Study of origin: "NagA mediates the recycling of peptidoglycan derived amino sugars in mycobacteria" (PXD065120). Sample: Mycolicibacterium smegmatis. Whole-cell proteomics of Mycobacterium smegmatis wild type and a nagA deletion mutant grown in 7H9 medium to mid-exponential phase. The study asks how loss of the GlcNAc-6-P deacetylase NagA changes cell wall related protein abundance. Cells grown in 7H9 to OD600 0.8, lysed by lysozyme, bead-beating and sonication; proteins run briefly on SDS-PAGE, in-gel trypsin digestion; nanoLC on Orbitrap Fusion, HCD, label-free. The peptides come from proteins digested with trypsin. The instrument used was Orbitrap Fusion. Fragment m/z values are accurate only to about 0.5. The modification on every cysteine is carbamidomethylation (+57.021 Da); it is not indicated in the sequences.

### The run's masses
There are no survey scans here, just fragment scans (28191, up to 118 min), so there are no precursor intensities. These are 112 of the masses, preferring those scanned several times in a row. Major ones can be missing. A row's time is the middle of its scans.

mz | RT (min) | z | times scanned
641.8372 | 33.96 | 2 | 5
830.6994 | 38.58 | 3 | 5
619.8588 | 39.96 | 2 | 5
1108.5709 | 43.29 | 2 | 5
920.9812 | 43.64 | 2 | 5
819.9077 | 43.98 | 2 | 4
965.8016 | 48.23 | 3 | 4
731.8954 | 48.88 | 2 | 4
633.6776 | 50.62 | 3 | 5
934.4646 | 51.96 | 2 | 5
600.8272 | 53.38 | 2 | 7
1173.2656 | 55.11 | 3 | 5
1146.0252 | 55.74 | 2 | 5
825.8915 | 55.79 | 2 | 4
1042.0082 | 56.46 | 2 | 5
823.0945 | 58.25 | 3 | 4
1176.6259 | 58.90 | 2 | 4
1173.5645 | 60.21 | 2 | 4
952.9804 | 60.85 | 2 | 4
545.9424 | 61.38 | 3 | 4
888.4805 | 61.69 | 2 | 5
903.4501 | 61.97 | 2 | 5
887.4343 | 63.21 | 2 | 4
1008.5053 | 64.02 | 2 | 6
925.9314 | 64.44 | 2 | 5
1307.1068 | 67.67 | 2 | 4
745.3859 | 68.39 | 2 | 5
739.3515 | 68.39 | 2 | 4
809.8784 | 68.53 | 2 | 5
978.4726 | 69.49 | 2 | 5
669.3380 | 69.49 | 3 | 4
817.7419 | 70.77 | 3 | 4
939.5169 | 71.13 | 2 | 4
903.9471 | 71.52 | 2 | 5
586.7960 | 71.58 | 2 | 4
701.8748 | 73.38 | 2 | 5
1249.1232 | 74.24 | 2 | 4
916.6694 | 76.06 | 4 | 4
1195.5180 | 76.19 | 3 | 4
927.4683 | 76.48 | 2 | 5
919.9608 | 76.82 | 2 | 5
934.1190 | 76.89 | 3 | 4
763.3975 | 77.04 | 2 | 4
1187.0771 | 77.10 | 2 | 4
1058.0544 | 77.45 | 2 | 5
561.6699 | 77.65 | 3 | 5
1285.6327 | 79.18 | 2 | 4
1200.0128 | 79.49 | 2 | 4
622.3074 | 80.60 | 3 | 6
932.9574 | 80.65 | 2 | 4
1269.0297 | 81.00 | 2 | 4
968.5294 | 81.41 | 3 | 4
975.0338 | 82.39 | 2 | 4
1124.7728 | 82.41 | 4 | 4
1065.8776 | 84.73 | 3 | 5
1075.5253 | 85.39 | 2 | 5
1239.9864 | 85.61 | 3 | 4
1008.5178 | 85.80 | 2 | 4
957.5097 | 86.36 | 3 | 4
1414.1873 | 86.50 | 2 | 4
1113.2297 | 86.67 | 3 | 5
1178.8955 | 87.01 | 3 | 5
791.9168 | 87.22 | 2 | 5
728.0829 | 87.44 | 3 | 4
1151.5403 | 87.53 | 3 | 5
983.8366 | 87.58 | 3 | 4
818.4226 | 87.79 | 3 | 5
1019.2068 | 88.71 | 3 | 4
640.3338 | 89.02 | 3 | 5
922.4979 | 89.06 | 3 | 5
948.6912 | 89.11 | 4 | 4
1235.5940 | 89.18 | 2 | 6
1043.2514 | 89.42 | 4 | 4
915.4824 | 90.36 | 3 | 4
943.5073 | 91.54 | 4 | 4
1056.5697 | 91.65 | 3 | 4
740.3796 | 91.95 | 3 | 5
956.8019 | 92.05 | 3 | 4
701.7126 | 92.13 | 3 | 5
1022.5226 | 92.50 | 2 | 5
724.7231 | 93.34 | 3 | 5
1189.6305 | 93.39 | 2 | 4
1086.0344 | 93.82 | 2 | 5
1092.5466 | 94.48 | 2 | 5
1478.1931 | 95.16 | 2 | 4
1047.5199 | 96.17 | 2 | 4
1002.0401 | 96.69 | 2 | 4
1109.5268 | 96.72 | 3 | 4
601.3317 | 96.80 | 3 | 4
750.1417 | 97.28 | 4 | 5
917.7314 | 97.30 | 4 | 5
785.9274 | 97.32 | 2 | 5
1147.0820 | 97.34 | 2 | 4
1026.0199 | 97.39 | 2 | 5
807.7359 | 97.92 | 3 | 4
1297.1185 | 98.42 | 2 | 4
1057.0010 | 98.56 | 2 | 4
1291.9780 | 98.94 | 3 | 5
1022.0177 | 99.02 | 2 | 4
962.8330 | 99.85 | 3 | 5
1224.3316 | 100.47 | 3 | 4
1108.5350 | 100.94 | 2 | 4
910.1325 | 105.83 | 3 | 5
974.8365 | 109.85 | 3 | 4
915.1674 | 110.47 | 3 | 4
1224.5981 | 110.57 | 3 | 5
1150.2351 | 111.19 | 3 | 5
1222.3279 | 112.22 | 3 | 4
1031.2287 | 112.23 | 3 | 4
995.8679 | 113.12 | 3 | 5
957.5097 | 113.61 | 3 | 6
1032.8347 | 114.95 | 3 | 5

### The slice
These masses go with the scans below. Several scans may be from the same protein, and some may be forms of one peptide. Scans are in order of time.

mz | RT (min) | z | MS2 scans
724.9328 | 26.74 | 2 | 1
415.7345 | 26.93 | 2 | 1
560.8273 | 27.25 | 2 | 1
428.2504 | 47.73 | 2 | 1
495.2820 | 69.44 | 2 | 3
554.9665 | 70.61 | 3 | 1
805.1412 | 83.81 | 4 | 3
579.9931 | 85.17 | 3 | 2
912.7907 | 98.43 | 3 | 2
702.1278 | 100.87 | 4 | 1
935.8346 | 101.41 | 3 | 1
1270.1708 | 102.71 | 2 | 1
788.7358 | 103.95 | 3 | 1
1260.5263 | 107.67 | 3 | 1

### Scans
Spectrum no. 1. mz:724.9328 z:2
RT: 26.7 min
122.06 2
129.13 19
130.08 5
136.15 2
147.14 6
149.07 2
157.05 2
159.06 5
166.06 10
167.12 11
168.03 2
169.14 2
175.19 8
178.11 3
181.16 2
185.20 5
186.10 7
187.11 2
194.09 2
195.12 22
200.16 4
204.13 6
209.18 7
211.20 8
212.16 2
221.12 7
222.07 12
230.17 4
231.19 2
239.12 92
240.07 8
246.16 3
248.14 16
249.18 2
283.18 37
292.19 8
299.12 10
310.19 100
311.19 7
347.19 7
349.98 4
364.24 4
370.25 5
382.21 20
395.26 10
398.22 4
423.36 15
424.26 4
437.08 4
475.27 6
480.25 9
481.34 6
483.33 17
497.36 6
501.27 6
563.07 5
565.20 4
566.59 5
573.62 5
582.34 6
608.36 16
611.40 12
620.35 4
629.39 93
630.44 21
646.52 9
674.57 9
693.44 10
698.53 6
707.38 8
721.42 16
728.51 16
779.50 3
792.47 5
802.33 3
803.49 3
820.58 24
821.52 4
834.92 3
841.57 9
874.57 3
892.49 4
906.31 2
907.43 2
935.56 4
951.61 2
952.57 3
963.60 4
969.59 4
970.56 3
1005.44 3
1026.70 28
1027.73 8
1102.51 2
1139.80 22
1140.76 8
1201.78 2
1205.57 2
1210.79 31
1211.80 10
Proposed peptide: THAIGQIVPGKVTK
Chance of being right: 99%
Explained peaks: 310.19 [b3], 629.39 [y6], 239.12 [b2], 1210.79 [y12], 1026.70 [y10], 820.58 [b8], 1139.80 [y11], 630.44 [y6 13C], 129.13 [y1-H2O], 248.14 [y2], 728.51 [y7], 721.42 [b7], 608.36 [b6], 423.36 [b4], 611.40 [y6-H2O], 395.26 [a4], 693.44 [a7], 1211.80 [y12 13C], 674.57 [y13^2], 480.25 [b5], 841.57 [y8], 292.19 [b3-H2O], 1140.76 [y11 13C], 211.20 [a2], 1027.73 [y10 13C], 347.19 [y3], 221.12 [b2-H2O], 147.14 [y1], 475.27 [y4], 792.47 [a8], 230.17 [y2-H2O], 424.26 [b4 13C], 969.59 [y9], 821.52 [b8 13C], 970.56 [y9 13C], 1201.78 [b12], 951.61 [y9-H2O]

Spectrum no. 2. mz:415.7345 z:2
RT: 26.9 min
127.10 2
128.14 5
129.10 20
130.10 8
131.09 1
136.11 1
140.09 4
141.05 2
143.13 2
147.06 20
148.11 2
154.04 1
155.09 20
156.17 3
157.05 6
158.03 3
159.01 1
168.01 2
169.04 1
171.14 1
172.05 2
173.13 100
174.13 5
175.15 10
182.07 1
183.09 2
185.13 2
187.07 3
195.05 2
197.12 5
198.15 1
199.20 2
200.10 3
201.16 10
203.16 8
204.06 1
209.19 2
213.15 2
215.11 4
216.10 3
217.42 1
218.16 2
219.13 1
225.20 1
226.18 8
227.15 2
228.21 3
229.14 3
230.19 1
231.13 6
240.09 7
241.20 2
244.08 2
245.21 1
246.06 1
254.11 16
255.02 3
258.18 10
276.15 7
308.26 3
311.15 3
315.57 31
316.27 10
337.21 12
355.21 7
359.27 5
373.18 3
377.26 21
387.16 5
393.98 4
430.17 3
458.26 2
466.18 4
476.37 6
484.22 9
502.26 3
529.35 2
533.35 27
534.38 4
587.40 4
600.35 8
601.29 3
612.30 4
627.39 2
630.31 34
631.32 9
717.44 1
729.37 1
Proposed peptide: SIPGVTEK
Chance of being right: 99%
Explained peaks: 173.13 [a2], 630.31 [y6], 315.57 [y6^2], 533.35 [y5], 377.26 [y3], 129.10 [y1-H2O], 147.06 [y1], 337.21 [b4-H2O], 258.18 [y2-H2O or y5-H2O^2], 201.16 [b2], 631.32 [y6 13C], 276.15 [y2], 355.21 [b4], 476.37 [y4], 359.27 [y3-H2O], 534.38 [y5 13C], 612.30 [y6-H2O], 458.26 [y4-H2O], 183.09 [b2-H2O]

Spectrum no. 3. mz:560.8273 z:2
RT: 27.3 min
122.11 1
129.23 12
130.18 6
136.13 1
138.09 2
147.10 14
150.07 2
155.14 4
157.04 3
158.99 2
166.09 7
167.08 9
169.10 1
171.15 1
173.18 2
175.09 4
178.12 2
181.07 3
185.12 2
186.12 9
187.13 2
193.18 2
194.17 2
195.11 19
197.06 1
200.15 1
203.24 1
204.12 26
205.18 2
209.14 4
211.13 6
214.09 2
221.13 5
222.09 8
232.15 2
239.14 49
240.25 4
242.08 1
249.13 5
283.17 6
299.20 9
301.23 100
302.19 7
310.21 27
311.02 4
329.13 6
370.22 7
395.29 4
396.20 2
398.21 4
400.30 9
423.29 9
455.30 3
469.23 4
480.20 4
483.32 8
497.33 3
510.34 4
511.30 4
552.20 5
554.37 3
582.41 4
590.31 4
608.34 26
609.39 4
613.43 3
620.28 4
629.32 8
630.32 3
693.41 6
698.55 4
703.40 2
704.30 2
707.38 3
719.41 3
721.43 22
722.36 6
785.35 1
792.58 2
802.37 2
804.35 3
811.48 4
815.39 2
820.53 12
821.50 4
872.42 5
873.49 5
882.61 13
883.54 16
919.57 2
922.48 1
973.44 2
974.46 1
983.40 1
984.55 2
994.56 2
Against scan 1, the neutral mass is about 328.21 Da lighter. Recurring here: that scan's b2, b3, b4, b5, b6, b7, b8 and y1. Shifted by that mass: scan 1's y6 to 301.23 (y3 here), y7 to 400.30 (y4 here), y10 to 698.55 (y7 here), y11 to 811.48 (y8 here), y12 to 882.61 (y9 here).
Proposed peptide: THAIGQIVPGK
Chance of being right: 99%
Explained peaks: 301.23 [y3], 239.14 [b2], 310.21 [b3], 608.34 [b6], 204.12 [y2], 721.43 [b7], 147.10 [y1], 882.61 [y9], 129.23 [y1-H2O], 820.53 [b8], 400.30 [y4], 423.29 [b4], 186.12 [y2-H2O], 283.17 [y3-H2O], 211.13 [a2], 722.36 [b7 13C], 693.41 [a7], 221.13 [b2-H2O], 480.20 [b5], 698.55 [y7], 821.50 [b8 13C], 590.31 [b6-H2O], 395.29 [a4], 609.39 [b6 13C], 811.48 [y8], 703.40 [b7-H2O]

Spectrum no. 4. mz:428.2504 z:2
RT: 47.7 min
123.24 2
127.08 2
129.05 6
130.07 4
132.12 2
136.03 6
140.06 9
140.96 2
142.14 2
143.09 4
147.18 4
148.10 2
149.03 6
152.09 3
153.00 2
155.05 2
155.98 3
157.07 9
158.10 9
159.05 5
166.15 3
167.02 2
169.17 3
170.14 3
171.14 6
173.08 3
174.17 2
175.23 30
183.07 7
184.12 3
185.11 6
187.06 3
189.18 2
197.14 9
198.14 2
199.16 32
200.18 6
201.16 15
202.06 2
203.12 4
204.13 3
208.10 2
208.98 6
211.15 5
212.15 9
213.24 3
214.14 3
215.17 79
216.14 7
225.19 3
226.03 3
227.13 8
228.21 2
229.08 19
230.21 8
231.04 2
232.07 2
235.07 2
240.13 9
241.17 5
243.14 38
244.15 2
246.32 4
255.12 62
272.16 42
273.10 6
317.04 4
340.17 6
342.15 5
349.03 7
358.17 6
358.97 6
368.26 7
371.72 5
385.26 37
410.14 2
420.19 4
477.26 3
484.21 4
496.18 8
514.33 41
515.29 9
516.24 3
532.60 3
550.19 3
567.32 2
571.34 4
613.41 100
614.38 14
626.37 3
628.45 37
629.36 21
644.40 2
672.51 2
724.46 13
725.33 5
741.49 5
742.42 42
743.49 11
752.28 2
Proposed peptide: LEVEIPR
Chance of being right: 99%
Explained peaks: 613.41 [y5], 215.17 [a2], 255.12 [y2-NH3], 272.16 [y2], 742.42 [y6], 514.33 [y4], 243.14 [b2], 385.26 [y3], 175.23 [y1], 614.38 [y5 13C], 724.46 [y6-H2O], 743.49 [y6 13C], 515.29 [y4 13C], 157.07 [y1-H2O], 368.26 [y3-NH3], 342.15 [b3], 225.19 [b2-H2O]

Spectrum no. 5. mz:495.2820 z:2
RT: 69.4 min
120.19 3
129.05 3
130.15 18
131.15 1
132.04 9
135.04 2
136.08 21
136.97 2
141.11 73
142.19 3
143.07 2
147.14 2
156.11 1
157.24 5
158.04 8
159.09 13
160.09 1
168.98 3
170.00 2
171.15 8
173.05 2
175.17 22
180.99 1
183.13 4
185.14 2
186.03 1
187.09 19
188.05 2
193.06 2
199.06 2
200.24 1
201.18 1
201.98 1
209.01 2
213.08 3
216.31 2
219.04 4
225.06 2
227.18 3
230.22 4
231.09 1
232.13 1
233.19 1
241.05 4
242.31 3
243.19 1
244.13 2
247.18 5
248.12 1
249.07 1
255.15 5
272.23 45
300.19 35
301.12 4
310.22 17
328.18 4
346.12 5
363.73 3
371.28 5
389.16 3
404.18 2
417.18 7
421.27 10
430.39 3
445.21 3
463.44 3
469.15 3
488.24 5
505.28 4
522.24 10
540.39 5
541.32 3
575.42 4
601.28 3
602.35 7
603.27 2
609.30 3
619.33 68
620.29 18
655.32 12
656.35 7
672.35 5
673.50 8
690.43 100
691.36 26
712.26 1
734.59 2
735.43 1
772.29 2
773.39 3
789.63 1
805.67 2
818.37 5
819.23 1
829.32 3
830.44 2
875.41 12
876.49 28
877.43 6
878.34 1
Proposed peptide: LWAPTFVR
Chance of being right: 99%
Explained peaks: 690.43 [y6], 619.33 [y5], 272.23 [a2], 300.19 [b2], 876.49 [y7], 691.36 [y6 13C], 175.17 [y1], 620.29 [y5 13C], 310.22 [y5^2], 159.09 [imm W], 522.24 [y4], 421.27 [y3], 158.04 [y1-NH3], 602.35 [y5-NH3], 877.43 [y7 13C], 371.28 [b3], 672.35 [y6-H2O], 505.28 [y4-NH3], 120.19 [imm F], 601.28 [y5-H2O], 603.27 [y5-NH3 13C]

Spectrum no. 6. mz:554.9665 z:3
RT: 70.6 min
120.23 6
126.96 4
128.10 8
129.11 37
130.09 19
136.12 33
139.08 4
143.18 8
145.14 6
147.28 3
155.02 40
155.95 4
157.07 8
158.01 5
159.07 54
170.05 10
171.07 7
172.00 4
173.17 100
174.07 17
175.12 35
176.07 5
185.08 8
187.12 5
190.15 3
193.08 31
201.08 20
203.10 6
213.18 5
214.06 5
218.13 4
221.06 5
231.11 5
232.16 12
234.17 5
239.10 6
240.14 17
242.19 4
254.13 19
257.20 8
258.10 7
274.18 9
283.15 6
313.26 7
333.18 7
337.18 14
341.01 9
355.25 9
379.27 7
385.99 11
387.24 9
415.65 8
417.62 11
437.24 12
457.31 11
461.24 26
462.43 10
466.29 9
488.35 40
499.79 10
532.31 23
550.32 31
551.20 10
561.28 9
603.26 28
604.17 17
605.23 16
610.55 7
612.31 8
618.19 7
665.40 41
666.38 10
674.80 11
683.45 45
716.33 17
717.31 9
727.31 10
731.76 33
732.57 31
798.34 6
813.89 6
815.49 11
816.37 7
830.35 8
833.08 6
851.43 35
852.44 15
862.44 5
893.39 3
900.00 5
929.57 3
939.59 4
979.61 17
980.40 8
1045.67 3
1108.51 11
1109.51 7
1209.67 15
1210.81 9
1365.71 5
Compared with scan 2, the neutral mass is about 832.42 Da heavier. Shared peaks include scan 2's b2 and b4. Moved by the same mass, divided by the ion's charge: scan 2's y1 to 979.61 (y7 here), y2 to 1108.51 (y8 here), y3 to 1209.67 (y9 here), y5 to 1365.71 (y11 here), y6^2 to 731.76 (y12^2 here).
Proposed peptide: SIPGVTEKWDLYVR
Chance of being right: 99%
Explained peaks: 173.17 [a2], 159.07 [imm W], 683.45 [y11^2], 665.40 [y5], 488.35 [y12^3], 175.12 [y1], 851.43 [y6], 136.12 [imm Y], 731.76 [y12^2], 550.32 [y4], 532.31 [y4-H2O], 201.08 [b2], 979.61 [y7], 852.44 [y6 13C], 1209.67 [y9], 337.18 [b4-H2O], 437.24 [y3], 674.80 [y11-NH3^2 or y11-H2O^2], 1108.51 [y8], 499.79 [b9^2], 551.20 [y4 13C], 355.25 [b4], 274.18 [y2], 1210.81 [y9 13C], 157.07 [y1-H2O], 257.20 [y2-NH3], 1109.51 [y8 13C], 333.18 [y5^2], 1365.71 [y11]

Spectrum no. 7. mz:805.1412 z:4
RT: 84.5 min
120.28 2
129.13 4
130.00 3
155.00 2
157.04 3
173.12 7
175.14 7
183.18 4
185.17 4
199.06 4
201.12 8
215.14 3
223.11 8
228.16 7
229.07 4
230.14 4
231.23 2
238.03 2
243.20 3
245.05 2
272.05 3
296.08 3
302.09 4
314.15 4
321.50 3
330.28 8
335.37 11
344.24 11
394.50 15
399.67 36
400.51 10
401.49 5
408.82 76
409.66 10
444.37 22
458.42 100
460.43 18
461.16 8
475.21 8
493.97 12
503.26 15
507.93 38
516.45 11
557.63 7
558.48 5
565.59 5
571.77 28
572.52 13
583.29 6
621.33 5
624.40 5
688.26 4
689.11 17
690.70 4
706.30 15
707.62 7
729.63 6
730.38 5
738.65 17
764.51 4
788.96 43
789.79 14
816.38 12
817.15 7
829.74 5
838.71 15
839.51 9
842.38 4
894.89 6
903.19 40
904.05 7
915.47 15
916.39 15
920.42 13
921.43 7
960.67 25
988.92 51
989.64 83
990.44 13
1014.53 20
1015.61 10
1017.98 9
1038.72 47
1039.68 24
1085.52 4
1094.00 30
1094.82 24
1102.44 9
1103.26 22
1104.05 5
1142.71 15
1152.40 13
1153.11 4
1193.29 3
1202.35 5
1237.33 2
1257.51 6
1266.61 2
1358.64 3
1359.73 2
Proposed peptide: HIDHPSEVVQVGDEVTVEVLDVDMDRER
Chance of being right: 99%
Explained peaks: 458.42 [b8^2], 408.82 [b7^2], 988.92 [y17^2], 1038.72 [y18^2], 788.96 [y13^2], 903.19 [y15^2], 507.93 [b9^2], 571.77 [b10^2], 960.67 [y16^2], 1014.53 [b9], 460.43 [y3], 689.11 [y11^2], 738.65 [y12^2], 706.30 [y5], 503.26 [b4], 1142.71 [b10], 915.47 [b8], 920.42 [y7], 1152.40 [y20^2], 816.38 [b7], 344.24 [b6^2], 1015.61 [b9 13C], 1102.44 [y19^2], 475.21 [a4], 223.11 [a2], 175.14 [y1], 624.40 [y10^2], 688.26 [y5-H2O]

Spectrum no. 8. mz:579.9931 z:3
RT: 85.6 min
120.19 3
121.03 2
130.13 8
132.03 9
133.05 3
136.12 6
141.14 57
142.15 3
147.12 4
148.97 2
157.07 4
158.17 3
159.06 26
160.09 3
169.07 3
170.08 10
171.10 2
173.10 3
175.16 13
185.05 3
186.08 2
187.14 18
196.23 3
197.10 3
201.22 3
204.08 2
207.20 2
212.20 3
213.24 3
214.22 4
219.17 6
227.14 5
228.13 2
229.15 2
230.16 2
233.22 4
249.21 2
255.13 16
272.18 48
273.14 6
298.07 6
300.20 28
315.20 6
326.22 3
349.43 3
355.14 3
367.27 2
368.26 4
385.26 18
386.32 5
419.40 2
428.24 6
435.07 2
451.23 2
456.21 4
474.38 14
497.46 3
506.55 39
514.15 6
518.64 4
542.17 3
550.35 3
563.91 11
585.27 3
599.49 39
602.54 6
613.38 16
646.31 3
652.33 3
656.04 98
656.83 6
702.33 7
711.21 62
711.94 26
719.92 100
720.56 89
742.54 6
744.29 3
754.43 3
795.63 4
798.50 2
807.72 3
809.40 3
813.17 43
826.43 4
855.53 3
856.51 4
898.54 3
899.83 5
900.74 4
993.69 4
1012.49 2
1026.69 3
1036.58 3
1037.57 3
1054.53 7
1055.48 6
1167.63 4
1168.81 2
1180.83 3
Relative to scan 4, the neutral mass is about 882.47 Da heavier. The peaks in common include that scan's y1, y2, y3 and y5.
Proposed peptide: LWQIADRLEVEIPR
Chance of being right: 99%
Explained peaks: 719.92 [y12^2], 656.04 [y11^2], 272.18 [y2], 813.17 [y13^2], 506.55 [y8^2], 599.49 [y10^2], 300.20 [b2], 159.06 [imm W], 385.26 [y3], 255.13 [y2-NH3], 613.38 [y5], 474.38 [y12-H2O^3], 175.16 [y1], 386.32 [y3 13C], 157.07 [y1-H2O], 368.26 [y3-NH3], 855.53 [y7], 367.27 [y3-H2O]

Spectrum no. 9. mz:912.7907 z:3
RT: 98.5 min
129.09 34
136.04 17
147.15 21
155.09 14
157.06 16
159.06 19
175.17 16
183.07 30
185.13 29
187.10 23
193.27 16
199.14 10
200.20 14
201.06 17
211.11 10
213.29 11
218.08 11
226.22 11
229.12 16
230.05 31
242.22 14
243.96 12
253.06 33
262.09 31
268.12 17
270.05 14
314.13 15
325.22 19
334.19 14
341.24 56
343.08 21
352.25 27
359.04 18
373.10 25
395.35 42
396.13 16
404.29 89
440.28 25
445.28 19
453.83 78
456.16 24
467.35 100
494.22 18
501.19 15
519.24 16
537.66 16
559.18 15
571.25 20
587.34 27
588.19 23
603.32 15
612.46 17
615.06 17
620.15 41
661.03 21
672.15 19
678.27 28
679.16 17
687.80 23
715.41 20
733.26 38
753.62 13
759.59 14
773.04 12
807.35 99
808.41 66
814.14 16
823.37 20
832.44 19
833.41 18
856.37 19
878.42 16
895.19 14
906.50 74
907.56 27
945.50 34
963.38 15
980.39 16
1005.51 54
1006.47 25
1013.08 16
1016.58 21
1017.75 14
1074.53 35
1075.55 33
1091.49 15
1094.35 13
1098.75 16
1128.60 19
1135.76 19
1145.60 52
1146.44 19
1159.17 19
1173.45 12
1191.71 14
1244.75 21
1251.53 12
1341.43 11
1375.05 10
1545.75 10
Proposed peptide: HDVDPNEVVSVGDEVEALVLTKEDK
Chance of being right: 99%
Explained peaks: 467.35 [b4], 807.35 [b7], 404.29 [b7^2], 453.83 [b8^2], 906.50 [b8], 808.41 [b7 13C], 1005.51 [b9], 1145.60 [y10], 620.15 [y5], 733.26 [y6], 1074.53 [b10-H2O], 945.50 [y8], 129.09 [y1-H2O], 253.06 [b2], 262.09 [y2], 678.27 [b6], 352.25 [b3], 907.56 [b8 13C], 1006.47 [b9 13C], 373.10 [y3-H2O], 1244.75 [y11], 1016.58 [y9], 147.15 [y1], 715.41 [y6-H2O], 1135.76 [y21^2], 832.44 [y7], 1128.60 [y10-NH3], 1146.44 [y10 13C], 519.24 [y4], 603.32 [y5-NH3], 501.19 [y4-H2O], 1191.71 [b11], 334.19 [b3-H2O], 1017.75 [y9 13C], 1173.45 [b11-H2O or b22^2], 1545.75 [y14]

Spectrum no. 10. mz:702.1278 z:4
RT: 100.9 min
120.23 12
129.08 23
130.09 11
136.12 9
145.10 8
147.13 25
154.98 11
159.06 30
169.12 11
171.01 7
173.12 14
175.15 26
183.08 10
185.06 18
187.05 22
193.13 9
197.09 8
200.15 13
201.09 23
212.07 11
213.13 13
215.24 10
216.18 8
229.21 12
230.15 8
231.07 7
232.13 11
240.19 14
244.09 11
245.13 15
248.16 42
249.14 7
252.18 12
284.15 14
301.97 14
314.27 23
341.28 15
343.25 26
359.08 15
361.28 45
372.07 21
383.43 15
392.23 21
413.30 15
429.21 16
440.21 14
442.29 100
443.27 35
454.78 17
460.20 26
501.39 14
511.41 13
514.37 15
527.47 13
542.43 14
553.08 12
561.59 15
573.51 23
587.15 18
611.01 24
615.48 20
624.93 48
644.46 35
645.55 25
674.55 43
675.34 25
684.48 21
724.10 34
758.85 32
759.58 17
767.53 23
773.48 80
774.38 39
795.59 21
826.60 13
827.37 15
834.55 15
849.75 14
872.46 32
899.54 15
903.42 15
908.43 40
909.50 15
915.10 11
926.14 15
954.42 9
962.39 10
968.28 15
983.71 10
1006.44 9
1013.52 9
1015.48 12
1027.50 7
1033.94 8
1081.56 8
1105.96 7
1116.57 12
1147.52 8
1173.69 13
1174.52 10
Proposed peptide: LSIKHDVDPNEVVSVGDEVEALVLTK
Chance of being right: 99%
Explained peaks: 442.29 [b4], 773.48 [y7], 624.93 [b11^2], 361.28 [y3], 674.55 [b12^2], 248.16 [y2], 908.43 [b8], 774.38 [y7 13C], 443.27 [b4 13C], 644.46 [y6], 724.10 [b13^2], 872.46 [y8], 343.25 [y3-H2O], 460.20 [y4], 147.13 [y1], 201.09 [b2], 129.08 [y1-H2O], 314.27 [b3], 767.53 [b14^2], 573.51 [y5], 454.78 [b8^2], 903.42 [b17^2], 909.50 [b8 13C], 173.12 [a2], 1173.69 [y11], 1116.57 [y10], 183.08 [b2-H2O], 1174.52 [y11 13C], 1081.56 [b20^2]

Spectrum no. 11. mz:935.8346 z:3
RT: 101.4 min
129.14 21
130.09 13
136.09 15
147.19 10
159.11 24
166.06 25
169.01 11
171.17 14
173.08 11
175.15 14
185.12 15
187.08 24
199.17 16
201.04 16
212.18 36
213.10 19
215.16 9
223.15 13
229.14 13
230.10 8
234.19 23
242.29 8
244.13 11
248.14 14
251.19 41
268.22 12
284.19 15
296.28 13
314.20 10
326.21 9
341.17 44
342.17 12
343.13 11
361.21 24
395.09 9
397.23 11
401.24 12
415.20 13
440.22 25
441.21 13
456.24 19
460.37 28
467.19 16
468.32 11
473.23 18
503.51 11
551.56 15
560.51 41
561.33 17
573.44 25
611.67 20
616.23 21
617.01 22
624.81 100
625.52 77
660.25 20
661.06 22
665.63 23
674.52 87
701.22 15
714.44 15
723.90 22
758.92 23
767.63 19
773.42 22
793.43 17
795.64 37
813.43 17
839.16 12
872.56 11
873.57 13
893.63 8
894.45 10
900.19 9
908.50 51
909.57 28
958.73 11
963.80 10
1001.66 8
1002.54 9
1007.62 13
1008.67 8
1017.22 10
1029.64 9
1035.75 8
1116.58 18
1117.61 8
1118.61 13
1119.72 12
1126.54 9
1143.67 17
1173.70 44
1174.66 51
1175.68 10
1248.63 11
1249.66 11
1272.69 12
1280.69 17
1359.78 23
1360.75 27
Same neutral mass as scan 10, in a different charge state. Recurring here: scan 10's y2, y3, y4, y5, y7, y8, y10 and y11.
Proposed peptide: LSIKHDVDPNEVVSVGDEVEALVLTK
Chance of being right: 99%
Explained peaks: 624.81 [b11^2], 674.52 [b12^2], 908.50 [b8], 1173.70 [y11], 560.51 [b10^2], 460.37 [y4], 909.57 [b8 13C], 573.44 [y5], 361.21 [y3], 1359.78 [y13], 773.42 [y7], 723.90 [b13^2], 129.14 [y1-H2O], 767.63 [b14^2], 1116.58 [y10], 793.43 [b7], 248.14 [y2], 296.28 [b3-H2O], 1272.69 [y12], 397.23 [b7^2], 503.51 [b9^2], 1248.63 [b11], 1249.66 [b11 13C], 872.56 [y8], 314.20 [b3], 1017.22 [b19^2], 147.19 [y1], 1001.66 [y9], 1117.61 [y10 13C]

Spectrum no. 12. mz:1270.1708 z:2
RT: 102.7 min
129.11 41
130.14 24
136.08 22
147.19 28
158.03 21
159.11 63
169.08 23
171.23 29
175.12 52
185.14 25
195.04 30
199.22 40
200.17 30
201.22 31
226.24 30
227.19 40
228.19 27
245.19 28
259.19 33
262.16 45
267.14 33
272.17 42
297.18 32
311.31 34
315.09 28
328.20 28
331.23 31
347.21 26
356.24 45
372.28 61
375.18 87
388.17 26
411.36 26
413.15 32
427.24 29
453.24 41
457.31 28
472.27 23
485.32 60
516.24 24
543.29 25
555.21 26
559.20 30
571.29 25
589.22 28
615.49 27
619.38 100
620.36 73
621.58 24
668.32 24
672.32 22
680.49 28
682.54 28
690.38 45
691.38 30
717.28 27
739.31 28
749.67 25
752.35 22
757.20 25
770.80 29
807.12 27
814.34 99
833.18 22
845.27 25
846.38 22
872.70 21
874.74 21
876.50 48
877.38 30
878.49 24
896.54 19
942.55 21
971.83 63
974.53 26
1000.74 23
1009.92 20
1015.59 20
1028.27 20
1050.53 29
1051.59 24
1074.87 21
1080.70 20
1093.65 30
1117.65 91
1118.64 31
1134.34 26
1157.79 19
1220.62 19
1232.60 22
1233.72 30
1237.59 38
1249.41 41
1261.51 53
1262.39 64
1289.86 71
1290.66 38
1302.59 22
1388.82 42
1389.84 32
Against scan 5, the neutral mass is about 1549.78 Da heavier. Recurring here: scan 5's y1, y5, y6 and y7.
Proposed peptide: LIEELWEHTVGDKLWAPTFVR
Chance of being right: 99%
Explained peaks: 619.38 [y5], 1117.65 [y9], 1289.86 [y11], 159.11 [imm W], 485.32 [b4], 1261.51 [prec-H2O^2], 175.12 [y1], 876.50 [y7], 356.24 [b3], 690.38 [y6], 1388.82 [y12], 199.22 [a2], 227.19 [b2], 1290.66 [y11 13C], 1389.84 [y12 13C], 1118.64 [y9 13C], 877.38 [y7 13C], 1050.53 [b8], 328.20 [a3], 457.31 [a4], 1051.59 [b8 13C], 1232.60 [y10 or b10-H2O], 1028.27 [y17^2]

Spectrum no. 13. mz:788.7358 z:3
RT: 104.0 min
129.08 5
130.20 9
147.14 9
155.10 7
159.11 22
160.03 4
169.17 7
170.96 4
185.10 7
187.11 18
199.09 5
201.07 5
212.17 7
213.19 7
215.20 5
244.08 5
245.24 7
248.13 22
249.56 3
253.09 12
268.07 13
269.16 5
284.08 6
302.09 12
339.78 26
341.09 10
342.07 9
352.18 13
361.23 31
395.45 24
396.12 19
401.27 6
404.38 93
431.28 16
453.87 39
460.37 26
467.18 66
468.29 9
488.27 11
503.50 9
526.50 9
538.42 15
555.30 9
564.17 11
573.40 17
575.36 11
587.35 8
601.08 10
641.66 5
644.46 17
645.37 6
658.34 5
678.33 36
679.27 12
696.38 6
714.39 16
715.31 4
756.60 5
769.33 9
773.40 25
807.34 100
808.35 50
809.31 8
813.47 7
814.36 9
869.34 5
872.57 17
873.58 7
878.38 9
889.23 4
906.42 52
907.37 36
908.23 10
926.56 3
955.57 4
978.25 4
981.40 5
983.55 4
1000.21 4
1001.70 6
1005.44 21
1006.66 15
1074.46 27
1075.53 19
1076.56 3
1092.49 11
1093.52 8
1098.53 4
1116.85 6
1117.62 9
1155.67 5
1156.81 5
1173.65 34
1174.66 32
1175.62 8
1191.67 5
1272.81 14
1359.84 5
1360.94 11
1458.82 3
Against scan 9, this peptide measures about 372.16 Da lighter. Recurring here: scan 9's b6, b7, b7^2, b8, b8^2, b9, b11 and y1. Moved by the same mass: scan 9's y5 to 248.13 (y2 here), y6 to 361.23 (y3 here), y7 to 460.37 (y4 here), y8 to 573.40 (y5 here), y9 to 644.46 (y6 here).
Proposed peptide: HDVDPNEVVSVGDEVEALVLTK
Chance of being right: 99%
Explained peaks: 807.34 [b7], 404.38 [b7^2], 467.18 [b4], 906.42 [b8], 808.35 [b7 13C], 453.87 [b8^2], 678.33 [b6], 907.37 [b8 13C], 1173.65 [y11], 1174.66 [y11 13C], 361.23 [y3], 1074.46 [b10-H2O], 339.78 [b6^2], 460.37 [y4], 773.40 [y7], 248.13 [y2], 1005.44 [b9], 872.57 [y8], 644.46 [y6], 573.40 [y5], 1272.81 [y12], 352.18 [b3], 253.09 [b2], 679.27 [b6 13C], 564.17 [b5], 1092.49 [b10], 468.29 [b4 13C], 878.38 [a8], 130.20 [y1-NH3], 503.50 [b9^2], 147.14 [y1], 1093.52 [b10 13C], 873.58 [y8 13C], 1001.70 [y9], 645.37 [y6 13C], 1191.67 [b11], 129.08 [y1-H2O], 1155.67 [y11-H2O], 1359.84 [y13], 1098.53 [y10-H2O], 983.55 [y9-H2O], 1458.82 [y14]

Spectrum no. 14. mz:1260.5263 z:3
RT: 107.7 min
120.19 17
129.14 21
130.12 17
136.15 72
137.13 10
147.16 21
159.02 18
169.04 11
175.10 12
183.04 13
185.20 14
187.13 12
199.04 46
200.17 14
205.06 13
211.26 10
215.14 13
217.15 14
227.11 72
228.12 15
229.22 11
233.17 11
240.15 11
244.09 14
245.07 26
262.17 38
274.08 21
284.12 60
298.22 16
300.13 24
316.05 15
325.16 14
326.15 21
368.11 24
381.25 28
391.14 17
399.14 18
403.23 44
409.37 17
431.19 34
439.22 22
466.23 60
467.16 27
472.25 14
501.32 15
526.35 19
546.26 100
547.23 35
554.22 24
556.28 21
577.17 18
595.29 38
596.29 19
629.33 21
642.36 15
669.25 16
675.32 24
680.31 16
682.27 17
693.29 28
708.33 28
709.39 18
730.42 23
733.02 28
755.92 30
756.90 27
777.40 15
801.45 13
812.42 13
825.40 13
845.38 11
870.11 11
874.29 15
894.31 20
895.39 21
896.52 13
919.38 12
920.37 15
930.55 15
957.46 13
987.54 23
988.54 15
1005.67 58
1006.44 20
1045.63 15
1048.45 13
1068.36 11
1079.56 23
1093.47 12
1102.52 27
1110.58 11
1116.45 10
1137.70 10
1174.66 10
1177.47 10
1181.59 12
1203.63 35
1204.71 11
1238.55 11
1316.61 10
Proposed peptide: YGM(+15.99)ADSYDEQGNYIFPEGFDPETNEWLEGFDK
Chance of being right: 99%
Explained peaks: 136.15 [imm Y], 466.23 [y4], 1005.67 [y17^2], 262.17 [y2], 595.29 [y5], 708.33 [y6], 733.02 [y12^2], 554.22 [b5], 368.11 [b3], 439.22 [b4], 129.14 [y1-H2O], 147.16 [y1], 894.31 [y7], 596.29 [y5 13C], 159.02 [imm W], 409.37 [y3], 120.19 [imm F], 1048.45 [b9], 919.38 [b8], 1238.55 [y10]

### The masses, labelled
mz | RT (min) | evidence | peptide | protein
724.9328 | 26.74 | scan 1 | THAIGQIVPGKVTK | rpsA
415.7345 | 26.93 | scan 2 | SIPGVTEK | lysS
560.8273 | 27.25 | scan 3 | THAIGQIVPGK | rpsA
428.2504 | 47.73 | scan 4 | LEVEIPR | lysS
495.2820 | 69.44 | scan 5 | LWAPTFVR | lysS
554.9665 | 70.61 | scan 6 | SIPGVTEKWDLYVR | lysS
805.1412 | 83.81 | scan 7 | HIDHPSEVVQVGDEVTVEVLDVDMDRER | rpsA
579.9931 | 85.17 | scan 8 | LWQIADRLEVEIPR | lysS
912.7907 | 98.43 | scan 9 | HDVDPNEVVSVGDEVEALVLTKEDK | rpsA
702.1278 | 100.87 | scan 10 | LSIKHDVDPNEVVSVGDEVEALVLTK | rpsA
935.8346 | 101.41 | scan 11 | LSIKHDVDPNEVVSVGDEVEALVLTK | rpsA
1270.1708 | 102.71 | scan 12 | LIEELWEHTVGDKLWAPTFVR | lysS
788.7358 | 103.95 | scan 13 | HDVDPNEVVSVGDEVEALVLTK | rpsA
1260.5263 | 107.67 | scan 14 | YGM(+15.99)ADSYDEQGNYIFPEGFDPETNEWLEGFDK | rpsA

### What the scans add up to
- Scans 1, 3, 7, 9, 10, 11, 13 and 14: 7 peptides of Small ribosomal subunit protein bS1 (rpsA, A0QYY6). These scans cover residues 68-96, 244-271, 290-303 and 378-409 of its 479 residues.
- Scans 2, 4, 5, 6, 8 and 12: 6 peptides of Lysine--tRNA ligase (lysS, A0R577). These scans cover residues 351-364, 373-393 and 408-421 of its 507 residues.